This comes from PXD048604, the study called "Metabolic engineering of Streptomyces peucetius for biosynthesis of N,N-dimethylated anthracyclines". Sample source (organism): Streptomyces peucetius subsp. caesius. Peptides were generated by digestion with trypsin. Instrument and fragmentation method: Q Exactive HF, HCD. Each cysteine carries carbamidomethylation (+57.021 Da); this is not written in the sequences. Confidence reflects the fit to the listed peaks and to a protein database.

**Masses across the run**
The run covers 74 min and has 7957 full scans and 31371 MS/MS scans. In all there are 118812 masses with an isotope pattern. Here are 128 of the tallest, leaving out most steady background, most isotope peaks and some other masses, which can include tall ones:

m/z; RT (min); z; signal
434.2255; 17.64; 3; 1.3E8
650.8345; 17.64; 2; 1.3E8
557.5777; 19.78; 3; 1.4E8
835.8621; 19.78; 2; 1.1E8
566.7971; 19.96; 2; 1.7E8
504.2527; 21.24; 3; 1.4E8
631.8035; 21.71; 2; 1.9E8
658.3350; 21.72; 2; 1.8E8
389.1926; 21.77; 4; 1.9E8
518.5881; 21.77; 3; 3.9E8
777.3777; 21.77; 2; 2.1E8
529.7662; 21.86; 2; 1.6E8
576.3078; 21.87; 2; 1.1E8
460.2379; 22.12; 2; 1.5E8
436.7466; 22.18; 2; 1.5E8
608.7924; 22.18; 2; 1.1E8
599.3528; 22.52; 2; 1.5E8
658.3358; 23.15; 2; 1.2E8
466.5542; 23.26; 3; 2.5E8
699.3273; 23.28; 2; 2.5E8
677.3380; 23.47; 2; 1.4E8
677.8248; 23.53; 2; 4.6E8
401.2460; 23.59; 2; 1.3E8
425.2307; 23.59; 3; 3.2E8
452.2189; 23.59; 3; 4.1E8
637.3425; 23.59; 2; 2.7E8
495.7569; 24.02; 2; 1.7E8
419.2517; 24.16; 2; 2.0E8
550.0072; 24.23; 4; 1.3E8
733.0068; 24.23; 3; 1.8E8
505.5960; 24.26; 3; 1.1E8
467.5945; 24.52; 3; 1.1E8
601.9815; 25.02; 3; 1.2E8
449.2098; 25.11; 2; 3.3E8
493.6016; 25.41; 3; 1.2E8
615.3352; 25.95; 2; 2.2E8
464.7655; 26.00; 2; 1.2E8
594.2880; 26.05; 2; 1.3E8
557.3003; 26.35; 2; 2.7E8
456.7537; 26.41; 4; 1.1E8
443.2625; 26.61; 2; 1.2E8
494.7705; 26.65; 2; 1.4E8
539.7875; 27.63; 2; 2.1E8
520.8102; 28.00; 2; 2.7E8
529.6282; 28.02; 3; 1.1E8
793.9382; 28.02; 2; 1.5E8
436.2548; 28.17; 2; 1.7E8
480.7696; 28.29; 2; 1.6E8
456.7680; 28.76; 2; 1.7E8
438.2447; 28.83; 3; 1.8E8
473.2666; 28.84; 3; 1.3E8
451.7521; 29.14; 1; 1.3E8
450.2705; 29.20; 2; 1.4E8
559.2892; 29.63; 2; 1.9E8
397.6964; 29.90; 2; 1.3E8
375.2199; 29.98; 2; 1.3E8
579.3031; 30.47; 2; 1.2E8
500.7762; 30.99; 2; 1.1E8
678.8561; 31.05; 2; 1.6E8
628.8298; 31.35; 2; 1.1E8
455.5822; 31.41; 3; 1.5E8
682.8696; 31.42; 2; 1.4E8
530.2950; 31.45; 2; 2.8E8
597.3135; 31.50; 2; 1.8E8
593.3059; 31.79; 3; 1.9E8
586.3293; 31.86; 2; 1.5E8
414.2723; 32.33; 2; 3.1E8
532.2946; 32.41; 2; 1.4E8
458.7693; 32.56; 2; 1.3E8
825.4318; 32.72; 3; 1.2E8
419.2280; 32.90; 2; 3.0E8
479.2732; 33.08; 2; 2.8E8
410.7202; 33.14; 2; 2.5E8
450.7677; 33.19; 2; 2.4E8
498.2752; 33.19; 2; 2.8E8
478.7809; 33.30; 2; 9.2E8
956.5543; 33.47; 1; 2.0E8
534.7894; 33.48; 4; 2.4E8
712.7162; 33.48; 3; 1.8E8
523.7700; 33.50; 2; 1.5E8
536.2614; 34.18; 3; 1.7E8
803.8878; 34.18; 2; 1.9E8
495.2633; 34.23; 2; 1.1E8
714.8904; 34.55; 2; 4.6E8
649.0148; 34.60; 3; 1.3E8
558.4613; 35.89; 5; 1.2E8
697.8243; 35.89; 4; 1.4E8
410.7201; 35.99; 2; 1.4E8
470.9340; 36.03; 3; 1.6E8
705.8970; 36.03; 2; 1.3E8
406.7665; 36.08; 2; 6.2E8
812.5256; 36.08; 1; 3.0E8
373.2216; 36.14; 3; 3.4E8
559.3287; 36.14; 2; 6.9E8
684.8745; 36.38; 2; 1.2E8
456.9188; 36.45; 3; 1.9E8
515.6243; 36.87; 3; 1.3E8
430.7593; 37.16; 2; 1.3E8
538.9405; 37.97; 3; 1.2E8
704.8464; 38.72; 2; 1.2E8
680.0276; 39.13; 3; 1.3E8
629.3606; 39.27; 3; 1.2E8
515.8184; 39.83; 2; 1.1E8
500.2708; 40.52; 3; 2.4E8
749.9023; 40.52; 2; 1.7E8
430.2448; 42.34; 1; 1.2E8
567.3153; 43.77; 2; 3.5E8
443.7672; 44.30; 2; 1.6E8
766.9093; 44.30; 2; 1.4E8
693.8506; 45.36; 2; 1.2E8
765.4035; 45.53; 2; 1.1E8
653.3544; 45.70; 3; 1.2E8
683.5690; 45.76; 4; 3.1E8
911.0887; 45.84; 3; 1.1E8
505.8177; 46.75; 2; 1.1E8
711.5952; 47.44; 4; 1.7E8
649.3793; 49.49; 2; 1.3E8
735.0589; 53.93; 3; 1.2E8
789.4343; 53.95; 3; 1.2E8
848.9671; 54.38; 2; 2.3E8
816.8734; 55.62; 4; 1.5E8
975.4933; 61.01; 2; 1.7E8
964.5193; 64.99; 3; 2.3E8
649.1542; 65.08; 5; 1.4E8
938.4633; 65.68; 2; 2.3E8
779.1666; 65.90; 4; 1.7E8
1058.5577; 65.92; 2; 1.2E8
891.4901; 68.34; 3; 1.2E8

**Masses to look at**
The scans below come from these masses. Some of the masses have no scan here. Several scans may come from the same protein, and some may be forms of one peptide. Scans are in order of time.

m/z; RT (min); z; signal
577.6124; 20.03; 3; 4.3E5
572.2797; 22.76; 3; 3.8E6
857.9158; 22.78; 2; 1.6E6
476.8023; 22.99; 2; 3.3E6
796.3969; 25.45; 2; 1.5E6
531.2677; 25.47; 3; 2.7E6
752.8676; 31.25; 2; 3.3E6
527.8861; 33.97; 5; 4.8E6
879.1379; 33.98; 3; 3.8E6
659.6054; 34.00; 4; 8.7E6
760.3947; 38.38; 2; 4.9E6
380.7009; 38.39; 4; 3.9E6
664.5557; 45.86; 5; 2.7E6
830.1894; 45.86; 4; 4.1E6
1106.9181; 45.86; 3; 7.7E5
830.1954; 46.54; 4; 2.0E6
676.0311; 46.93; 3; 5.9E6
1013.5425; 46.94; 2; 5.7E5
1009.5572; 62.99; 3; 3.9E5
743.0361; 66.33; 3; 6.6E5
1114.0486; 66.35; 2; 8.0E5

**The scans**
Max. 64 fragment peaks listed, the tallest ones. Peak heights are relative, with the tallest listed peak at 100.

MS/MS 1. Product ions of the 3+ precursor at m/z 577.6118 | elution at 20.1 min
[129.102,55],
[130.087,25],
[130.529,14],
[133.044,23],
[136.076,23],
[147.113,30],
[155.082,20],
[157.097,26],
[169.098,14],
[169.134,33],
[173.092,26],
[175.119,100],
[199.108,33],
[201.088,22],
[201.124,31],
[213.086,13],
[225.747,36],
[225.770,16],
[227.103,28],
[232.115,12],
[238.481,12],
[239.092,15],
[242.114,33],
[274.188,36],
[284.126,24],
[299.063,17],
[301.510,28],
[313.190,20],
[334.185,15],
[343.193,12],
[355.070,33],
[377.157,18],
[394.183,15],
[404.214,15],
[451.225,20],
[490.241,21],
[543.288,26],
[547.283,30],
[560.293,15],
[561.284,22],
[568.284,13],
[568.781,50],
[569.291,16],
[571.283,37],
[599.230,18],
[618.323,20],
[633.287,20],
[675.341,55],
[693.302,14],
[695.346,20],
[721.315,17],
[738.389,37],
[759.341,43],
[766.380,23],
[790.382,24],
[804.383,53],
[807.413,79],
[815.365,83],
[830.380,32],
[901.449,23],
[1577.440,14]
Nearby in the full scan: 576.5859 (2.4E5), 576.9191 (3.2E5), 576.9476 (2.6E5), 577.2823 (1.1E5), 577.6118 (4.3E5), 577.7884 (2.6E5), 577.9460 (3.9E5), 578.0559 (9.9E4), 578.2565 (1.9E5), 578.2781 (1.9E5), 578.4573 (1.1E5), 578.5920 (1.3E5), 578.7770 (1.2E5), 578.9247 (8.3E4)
Sequence: TM(ox)RPAGEAPEGASGEVR, probability 0.99
Assignments:
mz,ion
175.119,y1+
274.188,y2+
284.126,internal-PEG
394.183,y8-NH3++
451.225,y9++
547.283,y5+
618.323,y6+
675.341,y7+
695.346,b7-CH4SO+
759.341,b7+
766.380,b8-CH4SO+
804.383,y8+
830.380,b8+
901.449,y9+

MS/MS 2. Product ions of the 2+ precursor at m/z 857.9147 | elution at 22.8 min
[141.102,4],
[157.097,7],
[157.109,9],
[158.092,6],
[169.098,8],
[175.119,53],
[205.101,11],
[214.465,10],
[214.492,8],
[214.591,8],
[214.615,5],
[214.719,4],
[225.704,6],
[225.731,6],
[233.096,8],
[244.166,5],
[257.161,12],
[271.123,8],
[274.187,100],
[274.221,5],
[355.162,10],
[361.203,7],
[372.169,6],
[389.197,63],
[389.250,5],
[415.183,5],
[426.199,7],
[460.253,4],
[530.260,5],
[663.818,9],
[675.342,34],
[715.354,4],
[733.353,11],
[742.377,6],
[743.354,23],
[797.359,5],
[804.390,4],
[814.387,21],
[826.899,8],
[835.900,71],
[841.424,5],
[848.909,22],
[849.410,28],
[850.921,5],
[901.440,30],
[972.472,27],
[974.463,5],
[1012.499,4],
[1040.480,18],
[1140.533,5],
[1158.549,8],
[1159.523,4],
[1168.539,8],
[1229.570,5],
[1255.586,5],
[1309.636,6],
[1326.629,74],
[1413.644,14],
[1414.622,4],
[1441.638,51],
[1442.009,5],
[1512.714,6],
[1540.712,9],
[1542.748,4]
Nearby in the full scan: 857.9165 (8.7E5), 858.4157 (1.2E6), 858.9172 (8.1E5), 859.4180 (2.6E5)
Against scan 1, this peptide measures about 16.00 Da lighter. The peaks in common include that scan's y1+, y2+, y7+, y8+ and y9+. Shifted by that mass: scan 1's b7+ to 743.354, b8+ to 814.387.
Sequence: TMRPAGEAPEGASGEVR, probability 0.99
Assignments:
mz,ion
141.102,internal-PA-CO
157.109,y1-H2O+
158.092,y1-NH3+
169.098,internal-PA
175.119,y1+
205.101,a2+
233.096,b2+
257.161,y2-NH3+
274.187,y2+
355.162,internal-PAGE
361.203,a3+
372.169,b3-NH3+
389.197,b3+
426.199,internal-PAGEA
460.253,y4+
530.260,y5-NH3+
663.818,y14++
675.342,y7+
715.354,a7+
733.353,y15-NH3++
743.354,b7+
797.359,b8-NH3+
804.390,y8+
814.387,b8+
848.909,precursor-H2O++
849.410,precursor-NH3++
901.440,y9+
972.472,y10+
1040.480,b10+
1140.533,y12-H2O+
1158.549,y12+
1168.539,b12+
1229.570,y13+
1255.586,b13+
1326.629,y14+
1413.644,a15+
1441.638,b15+
1512.714,a16+
1540.712,b16+

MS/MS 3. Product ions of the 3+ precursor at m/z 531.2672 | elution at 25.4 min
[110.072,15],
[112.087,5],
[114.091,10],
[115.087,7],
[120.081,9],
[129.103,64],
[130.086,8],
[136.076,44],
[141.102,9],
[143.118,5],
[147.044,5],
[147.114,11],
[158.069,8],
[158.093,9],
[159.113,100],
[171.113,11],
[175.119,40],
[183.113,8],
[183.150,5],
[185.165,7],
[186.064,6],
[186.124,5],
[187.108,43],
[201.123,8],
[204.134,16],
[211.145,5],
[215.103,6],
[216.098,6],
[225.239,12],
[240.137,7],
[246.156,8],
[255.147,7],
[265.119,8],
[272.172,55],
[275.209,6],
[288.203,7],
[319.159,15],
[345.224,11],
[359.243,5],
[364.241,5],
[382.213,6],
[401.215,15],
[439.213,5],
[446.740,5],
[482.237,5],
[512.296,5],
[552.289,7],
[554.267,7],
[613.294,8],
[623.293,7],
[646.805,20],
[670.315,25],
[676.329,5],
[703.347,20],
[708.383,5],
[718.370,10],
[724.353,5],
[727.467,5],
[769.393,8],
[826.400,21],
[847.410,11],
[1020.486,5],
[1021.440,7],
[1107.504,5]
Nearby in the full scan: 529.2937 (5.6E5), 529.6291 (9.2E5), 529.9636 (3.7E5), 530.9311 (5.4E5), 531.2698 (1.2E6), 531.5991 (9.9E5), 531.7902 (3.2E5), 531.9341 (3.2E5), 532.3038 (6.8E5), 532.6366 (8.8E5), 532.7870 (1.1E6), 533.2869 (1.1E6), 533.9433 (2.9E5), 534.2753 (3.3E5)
Sequence: SVIGQSGHGVGPDEPR, probability 0.99
Source protein: Zinc-binding dehydrogenase (OGH68_24640, A0ABY6IEG9)
Assignments:
mz,ion
110.072,immonium H
112.087,immonium R-NH3
143.118,internal-IG-CO
158.093,y1-NH3+
159.113,a2+
171.113,internal-IG
175.119,y1+
187.108,b2+
216.098,internal-QS
255.147,y2-NH3+
272.172,y2+
401.215,y3+
482.237,y9++
554.267,y11++
613.294,y5+
646.805,y13++
670.315,y6+
703.347,y14++
769.393,y7+
826.400,y8+
1020.486,y10+
1107.504,y11+

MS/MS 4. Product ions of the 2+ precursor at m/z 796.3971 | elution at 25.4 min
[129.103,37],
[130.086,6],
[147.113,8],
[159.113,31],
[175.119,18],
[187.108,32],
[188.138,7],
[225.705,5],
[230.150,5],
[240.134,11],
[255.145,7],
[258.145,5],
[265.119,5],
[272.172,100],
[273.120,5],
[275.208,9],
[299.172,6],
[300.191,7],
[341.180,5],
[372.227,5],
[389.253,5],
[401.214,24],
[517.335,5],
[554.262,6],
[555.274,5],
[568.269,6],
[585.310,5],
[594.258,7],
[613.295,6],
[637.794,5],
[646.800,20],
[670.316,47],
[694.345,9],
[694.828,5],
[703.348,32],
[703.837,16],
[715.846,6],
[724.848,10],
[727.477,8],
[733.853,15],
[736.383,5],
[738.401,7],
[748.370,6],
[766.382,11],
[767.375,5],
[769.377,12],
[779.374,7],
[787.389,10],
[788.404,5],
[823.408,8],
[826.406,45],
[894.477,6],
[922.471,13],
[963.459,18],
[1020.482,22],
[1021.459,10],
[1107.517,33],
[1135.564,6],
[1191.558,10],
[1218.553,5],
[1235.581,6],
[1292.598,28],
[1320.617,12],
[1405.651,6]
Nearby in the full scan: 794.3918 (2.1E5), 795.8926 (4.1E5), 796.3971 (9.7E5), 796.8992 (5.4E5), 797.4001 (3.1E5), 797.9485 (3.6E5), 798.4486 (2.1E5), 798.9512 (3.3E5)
The same neutral mass as scan 3, in a different charge state and at about the same time. Shared peaks include that scan's y6+, y7+, y8+, y10+, y11+, y11++, y13++ and y14++.
Sequence: SVIGQSGHGVGPDEPR, probability 0.99
Source protein: Zinc-binding dehydrogenase (OGH68_24640, A0ABY6IEG9)
Assignments:
mz,ion
159.113,a2+
175.119,y1+
187.108,b2+
255.145,y2-NH3+
272.172,y2+
273.120,internal-GQS
299.172,internal-IGQ
300.191,b3+
401.214,y3+
554.262,y11++
555.274,b6-NH3+
613.295,y5+
637.794,y13-H2O++
646.800,y13++
670.316,y6+
694.345,y14-H2O++
694.828,y14-NH3++
703.348,y14++
748.370,b8-H2O+
766.382,b8+
769.377,y7+
787.389,precursor-H2O++
823.408,b9+
826.406,y8+
894.477,a10+
922.471,b10+
963.459,y9+
1020.482,y10+
1107.517,y11+
1218.553,y12-NH3+
1235.581,y12+
1292.598,y13+
1320.617,b14+

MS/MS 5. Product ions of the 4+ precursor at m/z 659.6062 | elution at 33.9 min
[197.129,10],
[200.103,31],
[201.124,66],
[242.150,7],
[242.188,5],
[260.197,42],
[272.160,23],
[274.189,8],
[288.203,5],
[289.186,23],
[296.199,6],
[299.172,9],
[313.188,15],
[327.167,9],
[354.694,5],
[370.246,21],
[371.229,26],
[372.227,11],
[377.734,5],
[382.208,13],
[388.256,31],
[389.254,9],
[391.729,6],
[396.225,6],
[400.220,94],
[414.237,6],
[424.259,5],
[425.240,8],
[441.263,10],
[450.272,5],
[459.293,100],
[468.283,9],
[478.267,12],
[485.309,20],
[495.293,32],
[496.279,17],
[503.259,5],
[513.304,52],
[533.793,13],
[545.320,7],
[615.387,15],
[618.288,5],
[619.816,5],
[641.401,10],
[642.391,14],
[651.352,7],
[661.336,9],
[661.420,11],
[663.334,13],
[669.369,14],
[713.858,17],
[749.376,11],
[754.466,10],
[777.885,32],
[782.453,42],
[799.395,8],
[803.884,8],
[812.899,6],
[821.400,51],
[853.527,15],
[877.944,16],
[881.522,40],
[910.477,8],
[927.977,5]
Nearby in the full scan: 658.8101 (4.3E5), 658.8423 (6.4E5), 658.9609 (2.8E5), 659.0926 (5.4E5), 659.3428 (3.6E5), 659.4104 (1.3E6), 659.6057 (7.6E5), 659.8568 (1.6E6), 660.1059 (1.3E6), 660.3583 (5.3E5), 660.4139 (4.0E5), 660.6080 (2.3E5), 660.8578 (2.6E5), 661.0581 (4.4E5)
Sequence: SLRPGGTLVISGATSGDRPSHAELTR, probability 0.70; SLRPGGTIVISGATSGDRPSHAELTR, probability 0.25
I/L variants: identical fragment masses.
Source protein: Zinc-binding dehydrogenase (OGH68_24640, A0ABY6IEG9)
Assignments (best match):
mz,ion
201.124,b2+
272.160,internal-GTL
354.694,y6-H2O++
371.229,internal-GTLV
372.227,y3-NH3+
389.254,y3+
391.729,b8++
441.263,b9++
533.793,y9++
619.816,y11++
651.352,b7-H2O+
663.334,y12++
669.369,b7+
713.858,y13++
749.376,y14++
777.885,y15++
782.453,b8+
821.400,y16++
853.527,a9+
877.944,y17++
881.522,b9+
910.477,y8+

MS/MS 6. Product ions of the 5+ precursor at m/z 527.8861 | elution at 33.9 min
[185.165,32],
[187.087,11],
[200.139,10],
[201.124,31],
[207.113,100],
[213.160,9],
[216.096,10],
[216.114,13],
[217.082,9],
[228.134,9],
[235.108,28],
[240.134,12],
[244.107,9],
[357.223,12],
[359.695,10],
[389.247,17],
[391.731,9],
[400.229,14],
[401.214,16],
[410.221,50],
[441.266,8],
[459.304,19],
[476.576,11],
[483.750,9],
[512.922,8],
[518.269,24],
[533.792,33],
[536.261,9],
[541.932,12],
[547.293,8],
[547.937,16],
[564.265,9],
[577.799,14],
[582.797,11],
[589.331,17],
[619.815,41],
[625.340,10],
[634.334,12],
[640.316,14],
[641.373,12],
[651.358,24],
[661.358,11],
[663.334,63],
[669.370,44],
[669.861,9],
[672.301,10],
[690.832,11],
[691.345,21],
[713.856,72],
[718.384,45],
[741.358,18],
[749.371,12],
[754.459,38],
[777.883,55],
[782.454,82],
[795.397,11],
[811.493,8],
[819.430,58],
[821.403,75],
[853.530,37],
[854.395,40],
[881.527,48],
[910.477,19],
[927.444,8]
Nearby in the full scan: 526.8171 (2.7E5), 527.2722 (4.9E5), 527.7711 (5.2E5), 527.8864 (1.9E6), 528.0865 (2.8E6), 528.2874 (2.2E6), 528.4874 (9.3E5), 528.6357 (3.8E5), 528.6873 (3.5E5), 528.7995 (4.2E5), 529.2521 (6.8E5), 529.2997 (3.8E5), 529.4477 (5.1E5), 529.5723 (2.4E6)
Sequence: SLRPGGTLVISGATSGDRPSHAELTR, probability 0.70; SLRPGGTIVISGATSGDRPSHAELTR, probability 0.25
I/L variants: identical fragment masses.
Source protein: Zinc-binding dehydrogenase (OGH68_24640, A0ABY6IEG9)
Assignments (best match):
mz,ion
185.165,internal-LV-CO
201.124,b2+
213.160,internal-LV
216.096,internal-GGT
357.223,b3+
389.247,y3+
391.731,b8++
441.266,b9++
533.792,y9++
547.937,y16+++
582.797,y10-NH3++
589.331,y5+
619.815,y11++
641.373,a7+
651.358,b7-H2O+
663.334,y12++
669.370,b7+
713.856,y13++
749.371,y14++
754.459,a8+
777.883,y15++
782.454,b8+
821.403,y16++
853.530,a9+
881.527,b9+
910.477,y8+

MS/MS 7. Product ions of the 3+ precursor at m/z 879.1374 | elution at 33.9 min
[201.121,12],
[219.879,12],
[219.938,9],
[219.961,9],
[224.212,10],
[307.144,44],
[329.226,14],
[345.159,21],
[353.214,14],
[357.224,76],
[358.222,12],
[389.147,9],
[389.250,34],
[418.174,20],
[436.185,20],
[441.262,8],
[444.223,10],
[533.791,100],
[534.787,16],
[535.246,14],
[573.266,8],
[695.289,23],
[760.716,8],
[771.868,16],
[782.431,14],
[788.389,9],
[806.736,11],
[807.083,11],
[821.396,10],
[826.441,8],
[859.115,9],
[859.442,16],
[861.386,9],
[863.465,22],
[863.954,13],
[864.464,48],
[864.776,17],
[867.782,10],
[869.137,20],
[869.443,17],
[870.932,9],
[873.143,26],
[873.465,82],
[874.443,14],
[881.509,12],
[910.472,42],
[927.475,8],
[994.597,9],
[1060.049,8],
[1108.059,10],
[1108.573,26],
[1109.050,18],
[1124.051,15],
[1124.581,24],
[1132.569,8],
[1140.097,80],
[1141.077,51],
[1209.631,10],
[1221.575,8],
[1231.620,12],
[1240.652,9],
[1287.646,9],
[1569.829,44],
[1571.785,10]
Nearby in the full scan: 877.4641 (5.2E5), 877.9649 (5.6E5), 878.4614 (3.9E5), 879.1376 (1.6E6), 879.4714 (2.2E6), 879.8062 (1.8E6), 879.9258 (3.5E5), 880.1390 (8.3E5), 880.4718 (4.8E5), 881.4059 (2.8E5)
Sequence: SLRPGGTLVISGATSGDRPSHAELTR, probability 0.65; SLRPGGTIVISGATSGDRPSHAELTR, probability 0.25
I/L variants: identical fragment masses.
Source protein: Zinc-binding dehydrogenase (OGH68_24640, A0ABY6IEG9)
Assignments (best match):
mz,ion
201.121,b2+
329.226,a3+
357.224,b3+
389.250,y3+
441.262,b9++
533.791,y9++
821.396,y16++
863.465,b18++
869.443,y17-NH3++
873.143,precursor-H2O+++
873.465,precursor-NH3+++
881.509,b9+
910.472,y8+
927.475,y18++
994.597,b10+
1140.097,y23++
1209.631,y24-NH3++
1221.575,y11-NH3+
1569.829,b17+

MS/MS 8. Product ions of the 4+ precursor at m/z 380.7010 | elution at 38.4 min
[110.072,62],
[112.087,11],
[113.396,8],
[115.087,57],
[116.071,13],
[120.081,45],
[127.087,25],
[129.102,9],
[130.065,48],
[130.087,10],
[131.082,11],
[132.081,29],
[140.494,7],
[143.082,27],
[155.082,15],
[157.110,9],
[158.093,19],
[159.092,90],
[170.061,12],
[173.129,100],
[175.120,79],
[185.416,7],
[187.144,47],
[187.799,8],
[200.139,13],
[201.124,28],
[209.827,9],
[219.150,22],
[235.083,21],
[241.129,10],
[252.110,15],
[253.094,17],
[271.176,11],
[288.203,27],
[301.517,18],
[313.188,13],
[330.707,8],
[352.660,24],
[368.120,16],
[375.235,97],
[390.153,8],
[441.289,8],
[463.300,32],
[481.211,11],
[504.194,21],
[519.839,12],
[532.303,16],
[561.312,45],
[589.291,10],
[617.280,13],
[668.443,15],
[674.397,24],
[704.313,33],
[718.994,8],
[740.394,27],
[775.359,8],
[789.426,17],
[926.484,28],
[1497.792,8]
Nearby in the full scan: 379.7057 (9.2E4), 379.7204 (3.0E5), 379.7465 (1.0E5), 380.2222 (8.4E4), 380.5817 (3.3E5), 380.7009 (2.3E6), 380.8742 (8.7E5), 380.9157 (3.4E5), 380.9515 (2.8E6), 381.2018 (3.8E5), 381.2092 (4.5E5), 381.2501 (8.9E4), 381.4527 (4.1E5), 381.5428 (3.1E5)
Sequence: AASLNHHDLWSLR, probability 0.99
Source protein: Zinc-binding dehydrogenase (OGH68_24640, A0ABY6IEG9)
Assignments:
mz,ion
110.072,immonium H
112.087,immonium R-NH3
115.087,a2+
143.082,b2+
157.110,y1-H2O+
158.093,y1-NH3+
159.092,immonium W
173.129,internal-SL-CO
175.120,y1+
201.124,internal-SL
252.110,internal-NH
253.094,internal-HD
271.176,y2-NH3+
288.203,y2+
375.235,y3+
390.153,internal-HHD
504.194,internal-NHHD
561.312,y4+
589.291,y9++
674.397,y5+
789.426,y6+
926.484,y7+

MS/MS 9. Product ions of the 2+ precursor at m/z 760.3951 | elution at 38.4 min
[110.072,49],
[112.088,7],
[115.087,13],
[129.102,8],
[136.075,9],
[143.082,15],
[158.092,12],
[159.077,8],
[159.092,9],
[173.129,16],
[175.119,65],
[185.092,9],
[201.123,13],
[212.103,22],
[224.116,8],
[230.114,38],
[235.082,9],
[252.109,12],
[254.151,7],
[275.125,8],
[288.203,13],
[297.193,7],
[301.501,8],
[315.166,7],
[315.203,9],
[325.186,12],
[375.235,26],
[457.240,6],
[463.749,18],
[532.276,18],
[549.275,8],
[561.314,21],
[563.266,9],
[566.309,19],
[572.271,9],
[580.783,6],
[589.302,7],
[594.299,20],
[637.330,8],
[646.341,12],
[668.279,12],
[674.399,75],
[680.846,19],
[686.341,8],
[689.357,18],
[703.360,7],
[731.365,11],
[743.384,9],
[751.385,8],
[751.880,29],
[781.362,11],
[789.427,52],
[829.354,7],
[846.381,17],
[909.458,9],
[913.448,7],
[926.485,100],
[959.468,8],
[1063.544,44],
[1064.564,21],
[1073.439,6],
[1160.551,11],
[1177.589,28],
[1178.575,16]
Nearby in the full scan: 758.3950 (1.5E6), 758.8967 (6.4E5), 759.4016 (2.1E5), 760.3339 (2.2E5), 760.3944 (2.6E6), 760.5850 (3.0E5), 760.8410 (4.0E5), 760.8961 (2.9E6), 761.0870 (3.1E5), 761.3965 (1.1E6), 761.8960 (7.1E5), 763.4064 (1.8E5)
The same neutral mass as scan 8, at another charge and at about the same time. The peaks in common include scan 8's y1+, y2+, y3+, y4+, y5+, y6+, y7+ and y9++.
Sequence: AASLNHHDLWSLR, probability 0.99
Source protein: Zinc-binding dehydrogenase (OGH68_24640, A0ABY6IEG9)
Assignments:
mz,ion
110.072,immonium H
112.088,immonium R-NH3
115.087,a2+
143.082,b2+
158.092,y1-NH3+
159.077,internal-AS
159.092,immonium W
173.129,internal-SL-CO
175.119,y1+
201.123,internal-SL
212.103,b3-H2O+
224.116,internal-NH-CO
230.114,b3+
252.109,internal-NH
275.125,internal-HH
288.203,y2+
315.166,internal-SLN
325.186,b4-H2O+
375.235,y3+
457.240,b5+
463.749,y7++
532.276,y8++
561.314,y4+
566.309,a6+
580.783,y9-NH3++
589.302,y9++
594.299,b6+
637.330,y10-NH3++
674.399,y5+
680.846,y11-NH3++
689.357,y11++
703.360,a7+
731.365,b7+
751.385,precursor-H2O++
751.880,precursor-NH3++
789.427,y6+
829.354,b8-NH3+
846.381,b8+
909.458,y7-NH3+
926.485,y7+
959.468,b9+
1063.544,y8+
1160.551,y9-NH3+
1177.589,y9+

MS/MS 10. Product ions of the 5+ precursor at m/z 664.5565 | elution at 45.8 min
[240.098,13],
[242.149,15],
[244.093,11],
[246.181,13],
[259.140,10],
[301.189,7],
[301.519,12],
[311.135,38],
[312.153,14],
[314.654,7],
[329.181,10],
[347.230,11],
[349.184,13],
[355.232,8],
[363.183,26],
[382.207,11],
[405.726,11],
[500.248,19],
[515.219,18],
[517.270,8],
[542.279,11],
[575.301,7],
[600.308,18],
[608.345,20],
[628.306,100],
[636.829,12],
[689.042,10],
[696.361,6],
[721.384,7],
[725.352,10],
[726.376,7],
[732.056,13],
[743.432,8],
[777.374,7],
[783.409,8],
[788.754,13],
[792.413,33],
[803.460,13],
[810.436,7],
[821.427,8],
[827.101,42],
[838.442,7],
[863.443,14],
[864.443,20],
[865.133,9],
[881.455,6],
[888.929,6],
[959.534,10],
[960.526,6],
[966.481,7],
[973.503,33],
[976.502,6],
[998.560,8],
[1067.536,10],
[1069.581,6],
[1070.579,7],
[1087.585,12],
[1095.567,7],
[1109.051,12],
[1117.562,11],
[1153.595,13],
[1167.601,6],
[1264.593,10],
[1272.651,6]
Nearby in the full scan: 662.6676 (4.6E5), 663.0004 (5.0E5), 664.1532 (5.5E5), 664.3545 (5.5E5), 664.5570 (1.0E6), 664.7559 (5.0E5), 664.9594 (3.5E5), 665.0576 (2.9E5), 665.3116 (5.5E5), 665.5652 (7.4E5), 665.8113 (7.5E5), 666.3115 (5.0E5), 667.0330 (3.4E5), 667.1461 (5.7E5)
Sequence: IDRDQPLN(deam)GLELGERPAPEARPGWTTVTVK picked at isotope +2, probability 0.65; IDRDQPLNGLELGERPAPEARPGWTTVTVK picked at isotope +3, probability 0.25
The extra dalton could be deamidation or an isotope peak.
Source protein: Zinc-binding dehydrogenase (OGH68_24640, A0ABY6IEG9)
Assignments (best match):
mz,ion
246.181,y2+
314.654,b5++
347.230,y3+
363.183,b6++
500.248,b4+
515.219,internal-DRDQ
600.308,a5+
608.345,y11++
628.306,b5+
689.042,y19+++
721.384,y13++
725.352,b6+
732.056,y20+++
788.754,y22+++
821.427,b7-NH3+
827.101,y23+++
838.442,b7+
976.502,y18++

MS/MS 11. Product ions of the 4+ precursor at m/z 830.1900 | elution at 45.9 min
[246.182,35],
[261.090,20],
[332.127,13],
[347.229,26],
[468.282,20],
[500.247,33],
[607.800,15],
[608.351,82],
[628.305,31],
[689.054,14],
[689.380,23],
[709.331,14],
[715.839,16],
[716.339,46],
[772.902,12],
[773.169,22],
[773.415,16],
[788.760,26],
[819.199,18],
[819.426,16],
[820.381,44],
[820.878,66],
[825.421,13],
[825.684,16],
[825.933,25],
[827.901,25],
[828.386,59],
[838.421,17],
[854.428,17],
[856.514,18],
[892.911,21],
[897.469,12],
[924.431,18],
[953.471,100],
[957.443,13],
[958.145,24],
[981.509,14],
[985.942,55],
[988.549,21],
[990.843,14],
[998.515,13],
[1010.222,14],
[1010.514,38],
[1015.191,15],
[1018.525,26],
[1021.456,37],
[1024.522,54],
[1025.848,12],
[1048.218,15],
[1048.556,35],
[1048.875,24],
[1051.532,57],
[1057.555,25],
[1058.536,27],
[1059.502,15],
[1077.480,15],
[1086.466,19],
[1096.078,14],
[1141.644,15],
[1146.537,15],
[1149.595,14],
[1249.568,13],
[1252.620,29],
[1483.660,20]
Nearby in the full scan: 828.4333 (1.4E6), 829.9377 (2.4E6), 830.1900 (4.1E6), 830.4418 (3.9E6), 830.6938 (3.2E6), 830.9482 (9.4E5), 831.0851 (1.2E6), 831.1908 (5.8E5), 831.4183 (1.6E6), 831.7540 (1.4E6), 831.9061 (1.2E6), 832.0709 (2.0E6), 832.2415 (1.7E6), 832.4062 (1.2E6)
Sequence: IDRDQPLN(deam)GLELGERPAPEARPGWTTVTVK picked at isotope +1, probability 0.75
Source protein: Zinc-binding dehydrogenase (OGH68_24640, A0ABY6IEG9), if the peptide is right
Assignments:
mz,ion
246.182,y2+
347.229,y3+
500.247,b4+
608.351,y11++
628.305,b5+
689.054,y19+++
788.760,y22+++
825.684,precursor-NH3++++
825.933,precursor-NH3++++ isotope
953.471,b8+
988.549,y9+
990.843,b27+++
1024.522,b28+++
1051.532,b19++
1057.555,b29+++
1252.620,b11+

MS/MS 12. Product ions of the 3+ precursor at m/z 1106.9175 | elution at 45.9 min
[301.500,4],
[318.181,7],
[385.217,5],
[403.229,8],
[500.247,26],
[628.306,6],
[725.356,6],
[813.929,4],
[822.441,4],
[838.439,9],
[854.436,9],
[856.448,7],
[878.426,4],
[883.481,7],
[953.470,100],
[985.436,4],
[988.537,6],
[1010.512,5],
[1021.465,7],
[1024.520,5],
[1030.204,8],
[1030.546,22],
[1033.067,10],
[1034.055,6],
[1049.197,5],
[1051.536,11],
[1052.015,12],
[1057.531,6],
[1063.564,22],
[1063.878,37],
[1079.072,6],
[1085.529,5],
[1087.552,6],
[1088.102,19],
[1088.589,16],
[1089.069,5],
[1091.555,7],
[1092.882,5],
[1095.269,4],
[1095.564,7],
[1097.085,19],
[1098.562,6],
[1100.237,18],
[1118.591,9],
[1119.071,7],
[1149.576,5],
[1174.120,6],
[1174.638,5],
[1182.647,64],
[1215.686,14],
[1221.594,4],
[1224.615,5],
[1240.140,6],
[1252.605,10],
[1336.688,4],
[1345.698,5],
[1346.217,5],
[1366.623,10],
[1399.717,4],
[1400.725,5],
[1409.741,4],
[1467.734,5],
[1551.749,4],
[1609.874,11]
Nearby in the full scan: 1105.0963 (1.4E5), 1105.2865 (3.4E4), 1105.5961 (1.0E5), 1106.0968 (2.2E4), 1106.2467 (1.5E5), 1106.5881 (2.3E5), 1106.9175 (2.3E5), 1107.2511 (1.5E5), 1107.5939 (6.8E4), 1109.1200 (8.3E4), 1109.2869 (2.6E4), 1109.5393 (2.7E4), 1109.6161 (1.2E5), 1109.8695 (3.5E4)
Sequence: IDRDQPLN(deam)GLELGERPAPEARPGWTTVTVK picked at isotope +2, probability 0.90
Source protein: Zinc-binding dehydrogenase (OGH68_24640, A0ABY6IEG9)
Assignments:
mz,ion
385.217,b3+
500.247,b4+
628.306,b5+
725.356,b6+
838.439,b7+
854.436,b15++
883.481,y16++
953.470,b8+
988.537,y9+
1030.204,y28+++
1030.546,y28+++ isotope
1033.067,y19++
1051.536,b19++
1088.589,y20-H2O++
1089.069,y20-NH3++
1100.237,precursor-H2O+++
1174.120,y22-NH3++
1182.647,y22++
1215.686,y11+
1224.615,a11+
1240.140,y23++
1252.605,b11+
1336.688,y25-NH3++
1400.725,y26-NH3++
1551.749,b14+
1609.874,y15+

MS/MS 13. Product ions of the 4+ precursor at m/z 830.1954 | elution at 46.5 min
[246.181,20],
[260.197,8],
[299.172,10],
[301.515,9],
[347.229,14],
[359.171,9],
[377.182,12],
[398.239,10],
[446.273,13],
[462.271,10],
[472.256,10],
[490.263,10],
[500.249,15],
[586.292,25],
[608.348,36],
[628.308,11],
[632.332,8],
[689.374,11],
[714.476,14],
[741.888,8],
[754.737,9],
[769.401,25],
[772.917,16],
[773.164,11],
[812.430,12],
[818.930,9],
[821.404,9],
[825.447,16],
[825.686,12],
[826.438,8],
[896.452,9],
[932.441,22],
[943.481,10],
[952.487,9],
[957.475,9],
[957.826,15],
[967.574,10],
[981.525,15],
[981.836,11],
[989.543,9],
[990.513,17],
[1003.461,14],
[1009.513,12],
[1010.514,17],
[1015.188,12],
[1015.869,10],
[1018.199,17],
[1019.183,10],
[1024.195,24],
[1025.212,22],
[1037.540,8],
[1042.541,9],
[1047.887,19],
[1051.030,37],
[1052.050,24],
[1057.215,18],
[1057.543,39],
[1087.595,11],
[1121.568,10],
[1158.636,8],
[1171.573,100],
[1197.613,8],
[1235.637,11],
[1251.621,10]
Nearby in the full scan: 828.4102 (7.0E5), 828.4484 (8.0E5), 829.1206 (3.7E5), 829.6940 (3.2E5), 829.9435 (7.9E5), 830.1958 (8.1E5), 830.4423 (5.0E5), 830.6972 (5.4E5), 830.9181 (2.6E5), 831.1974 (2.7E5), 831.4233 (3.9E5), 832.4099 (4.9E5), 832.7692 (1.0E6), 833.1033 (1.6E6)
Sequence: IDRDQPLNGLELGERPAPEARPGWTTVTVK picked at isotope +2, probability 0.90
Source protein: Zinc-binding dehydrogenase (OGH68_24640, A0ABY6IEG9)
Assignments:
mz,ion
246.181,y2+
347.229,y3+
398.239,internal-LNGL
500.249,b4+
608.348,y11++
628.308,b5+
632.332,y17+++
821.404,b7-NH3+
825.447,precursor-NH3++++
952.487,b8+
957.475,b26+++
990.513,b27+++
1009.513,b9+
1010.514,b9+ isotope
1024.195,b28+++
1042.541,b19-NH3++
1051.030,b19++
1057.215,b29+++
1057.543,b29+++ isotope
1251.621,b11+

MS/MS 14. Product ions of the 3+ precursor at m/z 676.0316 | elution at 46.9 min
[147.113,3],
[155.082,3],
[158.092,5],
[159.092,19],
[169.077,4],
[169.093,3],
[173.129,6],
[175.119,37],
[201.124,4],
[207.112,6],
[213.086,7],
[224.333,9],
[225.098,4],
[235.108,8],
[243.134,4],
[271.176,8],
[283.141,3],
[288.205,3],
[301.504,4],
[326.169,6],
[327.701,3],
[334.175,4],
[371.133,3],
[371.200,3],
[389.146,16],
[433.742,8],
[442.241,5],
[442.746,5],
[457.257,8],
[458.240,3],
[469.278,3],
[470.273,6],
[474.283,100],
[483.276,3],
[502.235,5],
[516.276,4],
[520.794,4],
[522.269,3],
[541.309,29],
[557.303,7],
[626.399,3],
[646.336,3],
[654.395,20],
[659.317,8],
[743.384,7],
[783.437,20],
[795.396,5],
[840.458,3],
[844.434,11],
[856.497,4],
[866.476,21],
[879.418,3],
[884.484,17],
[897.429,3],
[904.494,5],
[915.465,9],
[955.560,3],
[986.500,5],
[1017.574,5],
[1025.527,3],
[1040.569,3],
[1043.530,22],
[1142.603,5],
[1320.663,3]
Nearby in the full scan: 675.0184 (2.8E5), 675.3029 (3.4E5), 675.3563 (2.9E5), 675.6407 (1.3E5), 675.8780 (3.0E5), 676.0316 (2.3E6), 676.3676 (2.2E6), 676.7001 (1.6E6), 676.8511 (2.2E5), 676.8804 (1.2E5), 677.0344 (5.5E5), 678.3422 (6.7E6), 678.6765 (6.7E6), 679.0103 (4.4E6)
Sequence: RVDAVIETVGAATWSHSVK, probability 0.99
Source protein: Zinc-binding dehydrogenase (OGH68_24640, A0ABY6IEG9)
Assignments:
mz,ion
147.113,y1+
159.092,immonium W
173.129,internal-TV-CO
201.124,internal-TV
225.098,internal-SH
243.134,internal-IE
327.701,b6++
371.200,b3+
433.742,b8-H2O++
442.241,b4+
442.746,b8++
458.240,y8++
470.273,y4+
483.276,b9-H2O++
520.794,b10++
522.269,y10++
541.309,b5+
557.303,y5+
626.399,a6+
654.395,b6+
743.384,y6+
783.437,b7+
844.434,y7+
866.476,b8-H2O+
884.484,b8+
915.465,y8+
986.500,y9+
1025.527,y10-H2O+
1040.569,b10+
1043.530,y10+
1142.603,y11+

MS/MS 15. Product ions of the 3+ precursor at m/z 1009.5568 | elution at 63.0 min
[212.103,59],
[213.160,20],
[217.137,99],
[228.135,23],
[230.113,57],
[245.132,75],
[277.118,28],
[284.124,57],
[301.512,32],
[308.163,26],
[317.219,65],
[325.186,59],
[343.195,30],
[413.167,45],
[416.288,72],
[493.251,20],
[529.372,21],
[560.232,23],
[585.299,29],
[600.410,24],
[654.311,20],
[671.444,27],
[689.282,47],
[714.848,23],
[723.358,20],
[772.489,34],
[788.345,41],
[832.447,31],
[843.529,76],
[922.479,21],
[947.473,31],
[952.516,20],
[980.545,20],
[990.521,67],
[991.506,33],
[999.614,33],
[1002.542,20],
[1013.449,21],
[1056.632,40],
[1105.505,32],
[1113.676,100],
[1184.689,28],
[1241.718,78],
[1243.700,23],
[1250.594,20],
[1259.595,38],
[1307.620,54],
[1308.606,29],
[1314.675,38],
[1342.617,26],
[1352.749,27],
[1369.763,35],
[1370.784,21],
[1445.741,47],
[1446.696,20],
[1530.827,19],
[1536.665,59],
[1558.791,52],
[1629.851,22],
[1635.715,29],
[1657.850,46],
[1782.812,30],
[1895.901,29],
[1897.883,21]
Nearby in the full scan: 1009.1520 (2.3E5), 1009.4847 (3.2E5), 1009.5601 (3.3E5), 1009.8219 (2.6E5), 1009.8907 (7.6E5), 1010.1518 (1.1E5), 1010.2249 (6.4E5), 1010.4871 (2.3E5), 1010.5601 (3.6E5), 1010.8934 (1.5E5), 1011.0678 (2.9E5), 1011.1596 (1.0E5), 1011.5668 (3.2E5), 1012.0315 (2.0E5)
Sequence: MLFTNAGVRPGDSVLVQGAGGGVATAAIVLGK, probability 0.99
Source protein: Zinc-binding dehydrogenase (OGH68_24640, A0ABY6IEG9)
Assignments:
mz,ion
213.160,internal-VL
217.137,a2+
228.135,internal-VQ
245.132,b2+
317.219,y3+
343.195,internal-VATA
416.288,y4+
493.251,b4+
529.372,y5+
600.410,y6+
671.444,y7+
714.848,b14-NH3++
723.358,b14++
772.489,y8+
843.529,y9+
990.521,b9+
999.614,y11+
1056.632,y12+
1113.676,y13+
1184.689,y14+
1241.718,y15+
1259.595,b12+
1352.749,y16-NH3+
1369.763,y16+
1445.741,b14+
1558.791,b15+
1657.850,b16+

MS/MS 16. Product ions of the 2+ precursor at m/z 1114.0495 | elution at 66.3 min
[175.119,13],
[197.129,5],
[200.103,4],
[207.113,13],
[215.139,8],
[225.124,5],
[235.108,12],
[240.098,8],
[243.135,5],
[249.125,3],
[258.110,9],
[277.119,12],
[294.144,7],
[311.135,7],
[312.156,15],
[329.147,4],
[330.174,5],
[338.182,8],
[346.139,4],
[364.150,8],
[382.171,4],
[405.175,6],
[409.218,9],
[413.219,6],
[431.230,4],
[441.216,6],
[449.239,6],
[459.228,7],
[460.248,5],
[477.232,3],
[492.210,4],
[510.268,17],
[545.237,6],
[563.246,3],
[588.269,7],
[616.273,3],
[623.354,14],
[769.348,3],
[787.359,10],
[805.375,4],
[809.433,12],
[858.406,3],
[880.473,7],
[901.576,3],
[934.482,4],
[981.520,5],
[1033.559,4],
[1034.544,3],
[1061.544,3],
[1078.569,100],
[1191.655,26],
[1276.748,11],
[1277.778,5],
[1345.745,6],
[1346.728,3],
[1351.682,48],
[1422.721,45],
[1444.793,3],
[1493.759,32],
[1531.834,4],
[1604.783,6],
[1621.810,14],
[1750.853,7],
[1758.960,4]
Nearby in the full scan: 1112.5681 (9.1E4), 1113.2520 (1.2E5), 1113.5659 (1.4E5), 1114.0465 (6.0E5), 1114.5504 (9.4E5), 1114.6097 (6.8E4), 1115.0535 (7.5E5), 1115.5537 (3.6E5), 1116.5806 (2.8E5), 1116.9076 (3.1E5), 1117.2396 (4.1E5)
Sequence: ELSFEQAACLPTAWLTAYR, probability 0.99
Source protein: Zinc-binding dehydrogenase (OGH68_24640, A0ABY6IEG9)
Assignments:
mz,ion
175.119,y1+
200.103,internal-QA
207.113,internal-SF-CO
215.139,a2+
225.124,b2-H2O+
235.108,internal-SF
240.098,internal-EQ-H2O
243.135,b2+
249.125,internal-FE-CO
258.110,internal-EQ
277.119,internal-FE
311.135,internal-EQA-H2O
312.156,b3-H2O+
329.147,internal-EQA
338.182,y2+
346.139,internal-SFE-H2O
364.150,internal-SFE
405.175,internal-FEQ
409.218,y3+
449.239,a4+
459.228,b4-H2O+
477.232,b4+
492.210,internal-SFEQ
510.268,y4+
588.269,b5-H2O+
623.354,y5+
787.359,b7-H2O+
805.375,b7+
809.433,y6+
858.406,b8-H2O+
880.473,y7+
981.520,y8+
1061.544,y9-NH3+
1078.569,y9+
1191.655,y10+
1351.682,y11+
1422.721,y12+
1493.759,y13+
1604.783,y14-NH3+
1621.810,y14+
1750.853,y15+

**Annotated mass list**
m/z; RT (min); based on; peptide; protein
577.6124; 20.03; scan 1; TM(ox)RPAGEAPEGASGEVR; -
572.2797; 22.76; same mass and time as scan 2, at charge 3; TMRPAGEAPEGASGEVR; -
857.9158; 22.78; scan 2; TMRPAGEAPEGASGEVR; -
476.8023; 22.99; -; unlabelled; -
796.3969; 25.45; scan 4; SVIGQSGHGVGPDEPR; Zinc-binding dehydrogenase (A0ABY6IEG9)
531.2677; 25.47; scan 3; SVIGQSGHGVGPDEPR; Zinc-binding dehydrogenase (A0ABY6IEG9)
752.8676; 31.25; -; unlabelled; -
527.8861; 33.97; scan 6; SLRPGGTLVISGATSGDRPSHAELTR (I or L uncertain); Zinc-binding dehydrogenase (A0ABY6IEG9)
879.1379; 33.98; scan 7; SLRPGGTLVISGATSGDRPSHAELTR (I or L uncertain); Zinc-binding dehydrogenase (A0ABY6IEG9)
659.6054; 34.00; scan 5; SLRPGGTLVISGATSGDRPSHAELTR (I or L uncertain); Zinc-binding dehydrogenase (A0ABY6IEG9)
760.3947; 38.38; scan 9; AASLNHHDLWSLR; Zinc-binding dehydrogenase (A0ABY6IEG9)
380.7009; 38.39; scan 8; AASLNHHDLWSLR; Zinc-binding dehydrogenase (A0ABY6IEG9)
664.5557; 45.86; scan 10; IDRDQPLN(deam)GLELGERPAPEARPGWTTVTVK picked at isotope +2 (uncertain); Zinc-binding dehydrogenase (A0ABY6IEG9)
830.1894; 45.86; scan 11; IDRDQPLN(deam)GLELGERPAPEARPGWTTVTVK picked at isotope +1 (uncertain); Zinc-binding dehydrogenase (A0ABY6IEG9), if the peptide is right
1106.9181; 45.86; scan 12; IDRDQPLN(deam)GLELGERPAPEARPGWTTVTVK picked at isotope +2; Zinc-binding dehydrogenase (A0ABY6IEG9)
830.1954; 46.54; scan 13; IDRDQPLNGLELGERPAPEARPGWTTVTVK picked at isotope +2; Zinc-binding dehydrogenase (A0ABY6IEG9)
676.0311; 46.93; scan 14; RVDAVIETVGAATWSHSVK; Zinc-binding dehydrogenase (A0ABY6IEG9)
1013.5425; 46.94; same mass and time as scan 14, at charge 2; RVDAVIETVGAATWSHSVK; Zinc-binding dehydrogenase (A0ABY6IEG9)
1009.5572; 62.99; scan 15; MLFTNAGVRPGDSVLVQGAGGGVATAAIVLGK; Zinc-binding dehydrogenase (A0ABY6IEG9)
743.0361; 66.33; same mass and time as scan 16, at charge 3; ELSFEQAACLPTAWLTAYR; Zinc-binding dehydrogenase (A0ABY6IEG9)
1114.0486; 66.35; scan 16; ELSFEQAACLPTAWLTAYR; Zinc-binding dehydrogenase (A0ABY6IEG9)

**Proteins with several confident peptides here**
- Scans 3, 4, 5, 6, 7, 8, 9, 10, 12, 13, 14, 15 and 16: 7 peptides of Zinc-binding dehydrogenase (OGH68_24640, A0ABY6IEG9). These scans cover residues 9-51, 82-97, 125-175 and 212-256 of its 321 residues. Scan 11 may belong here too.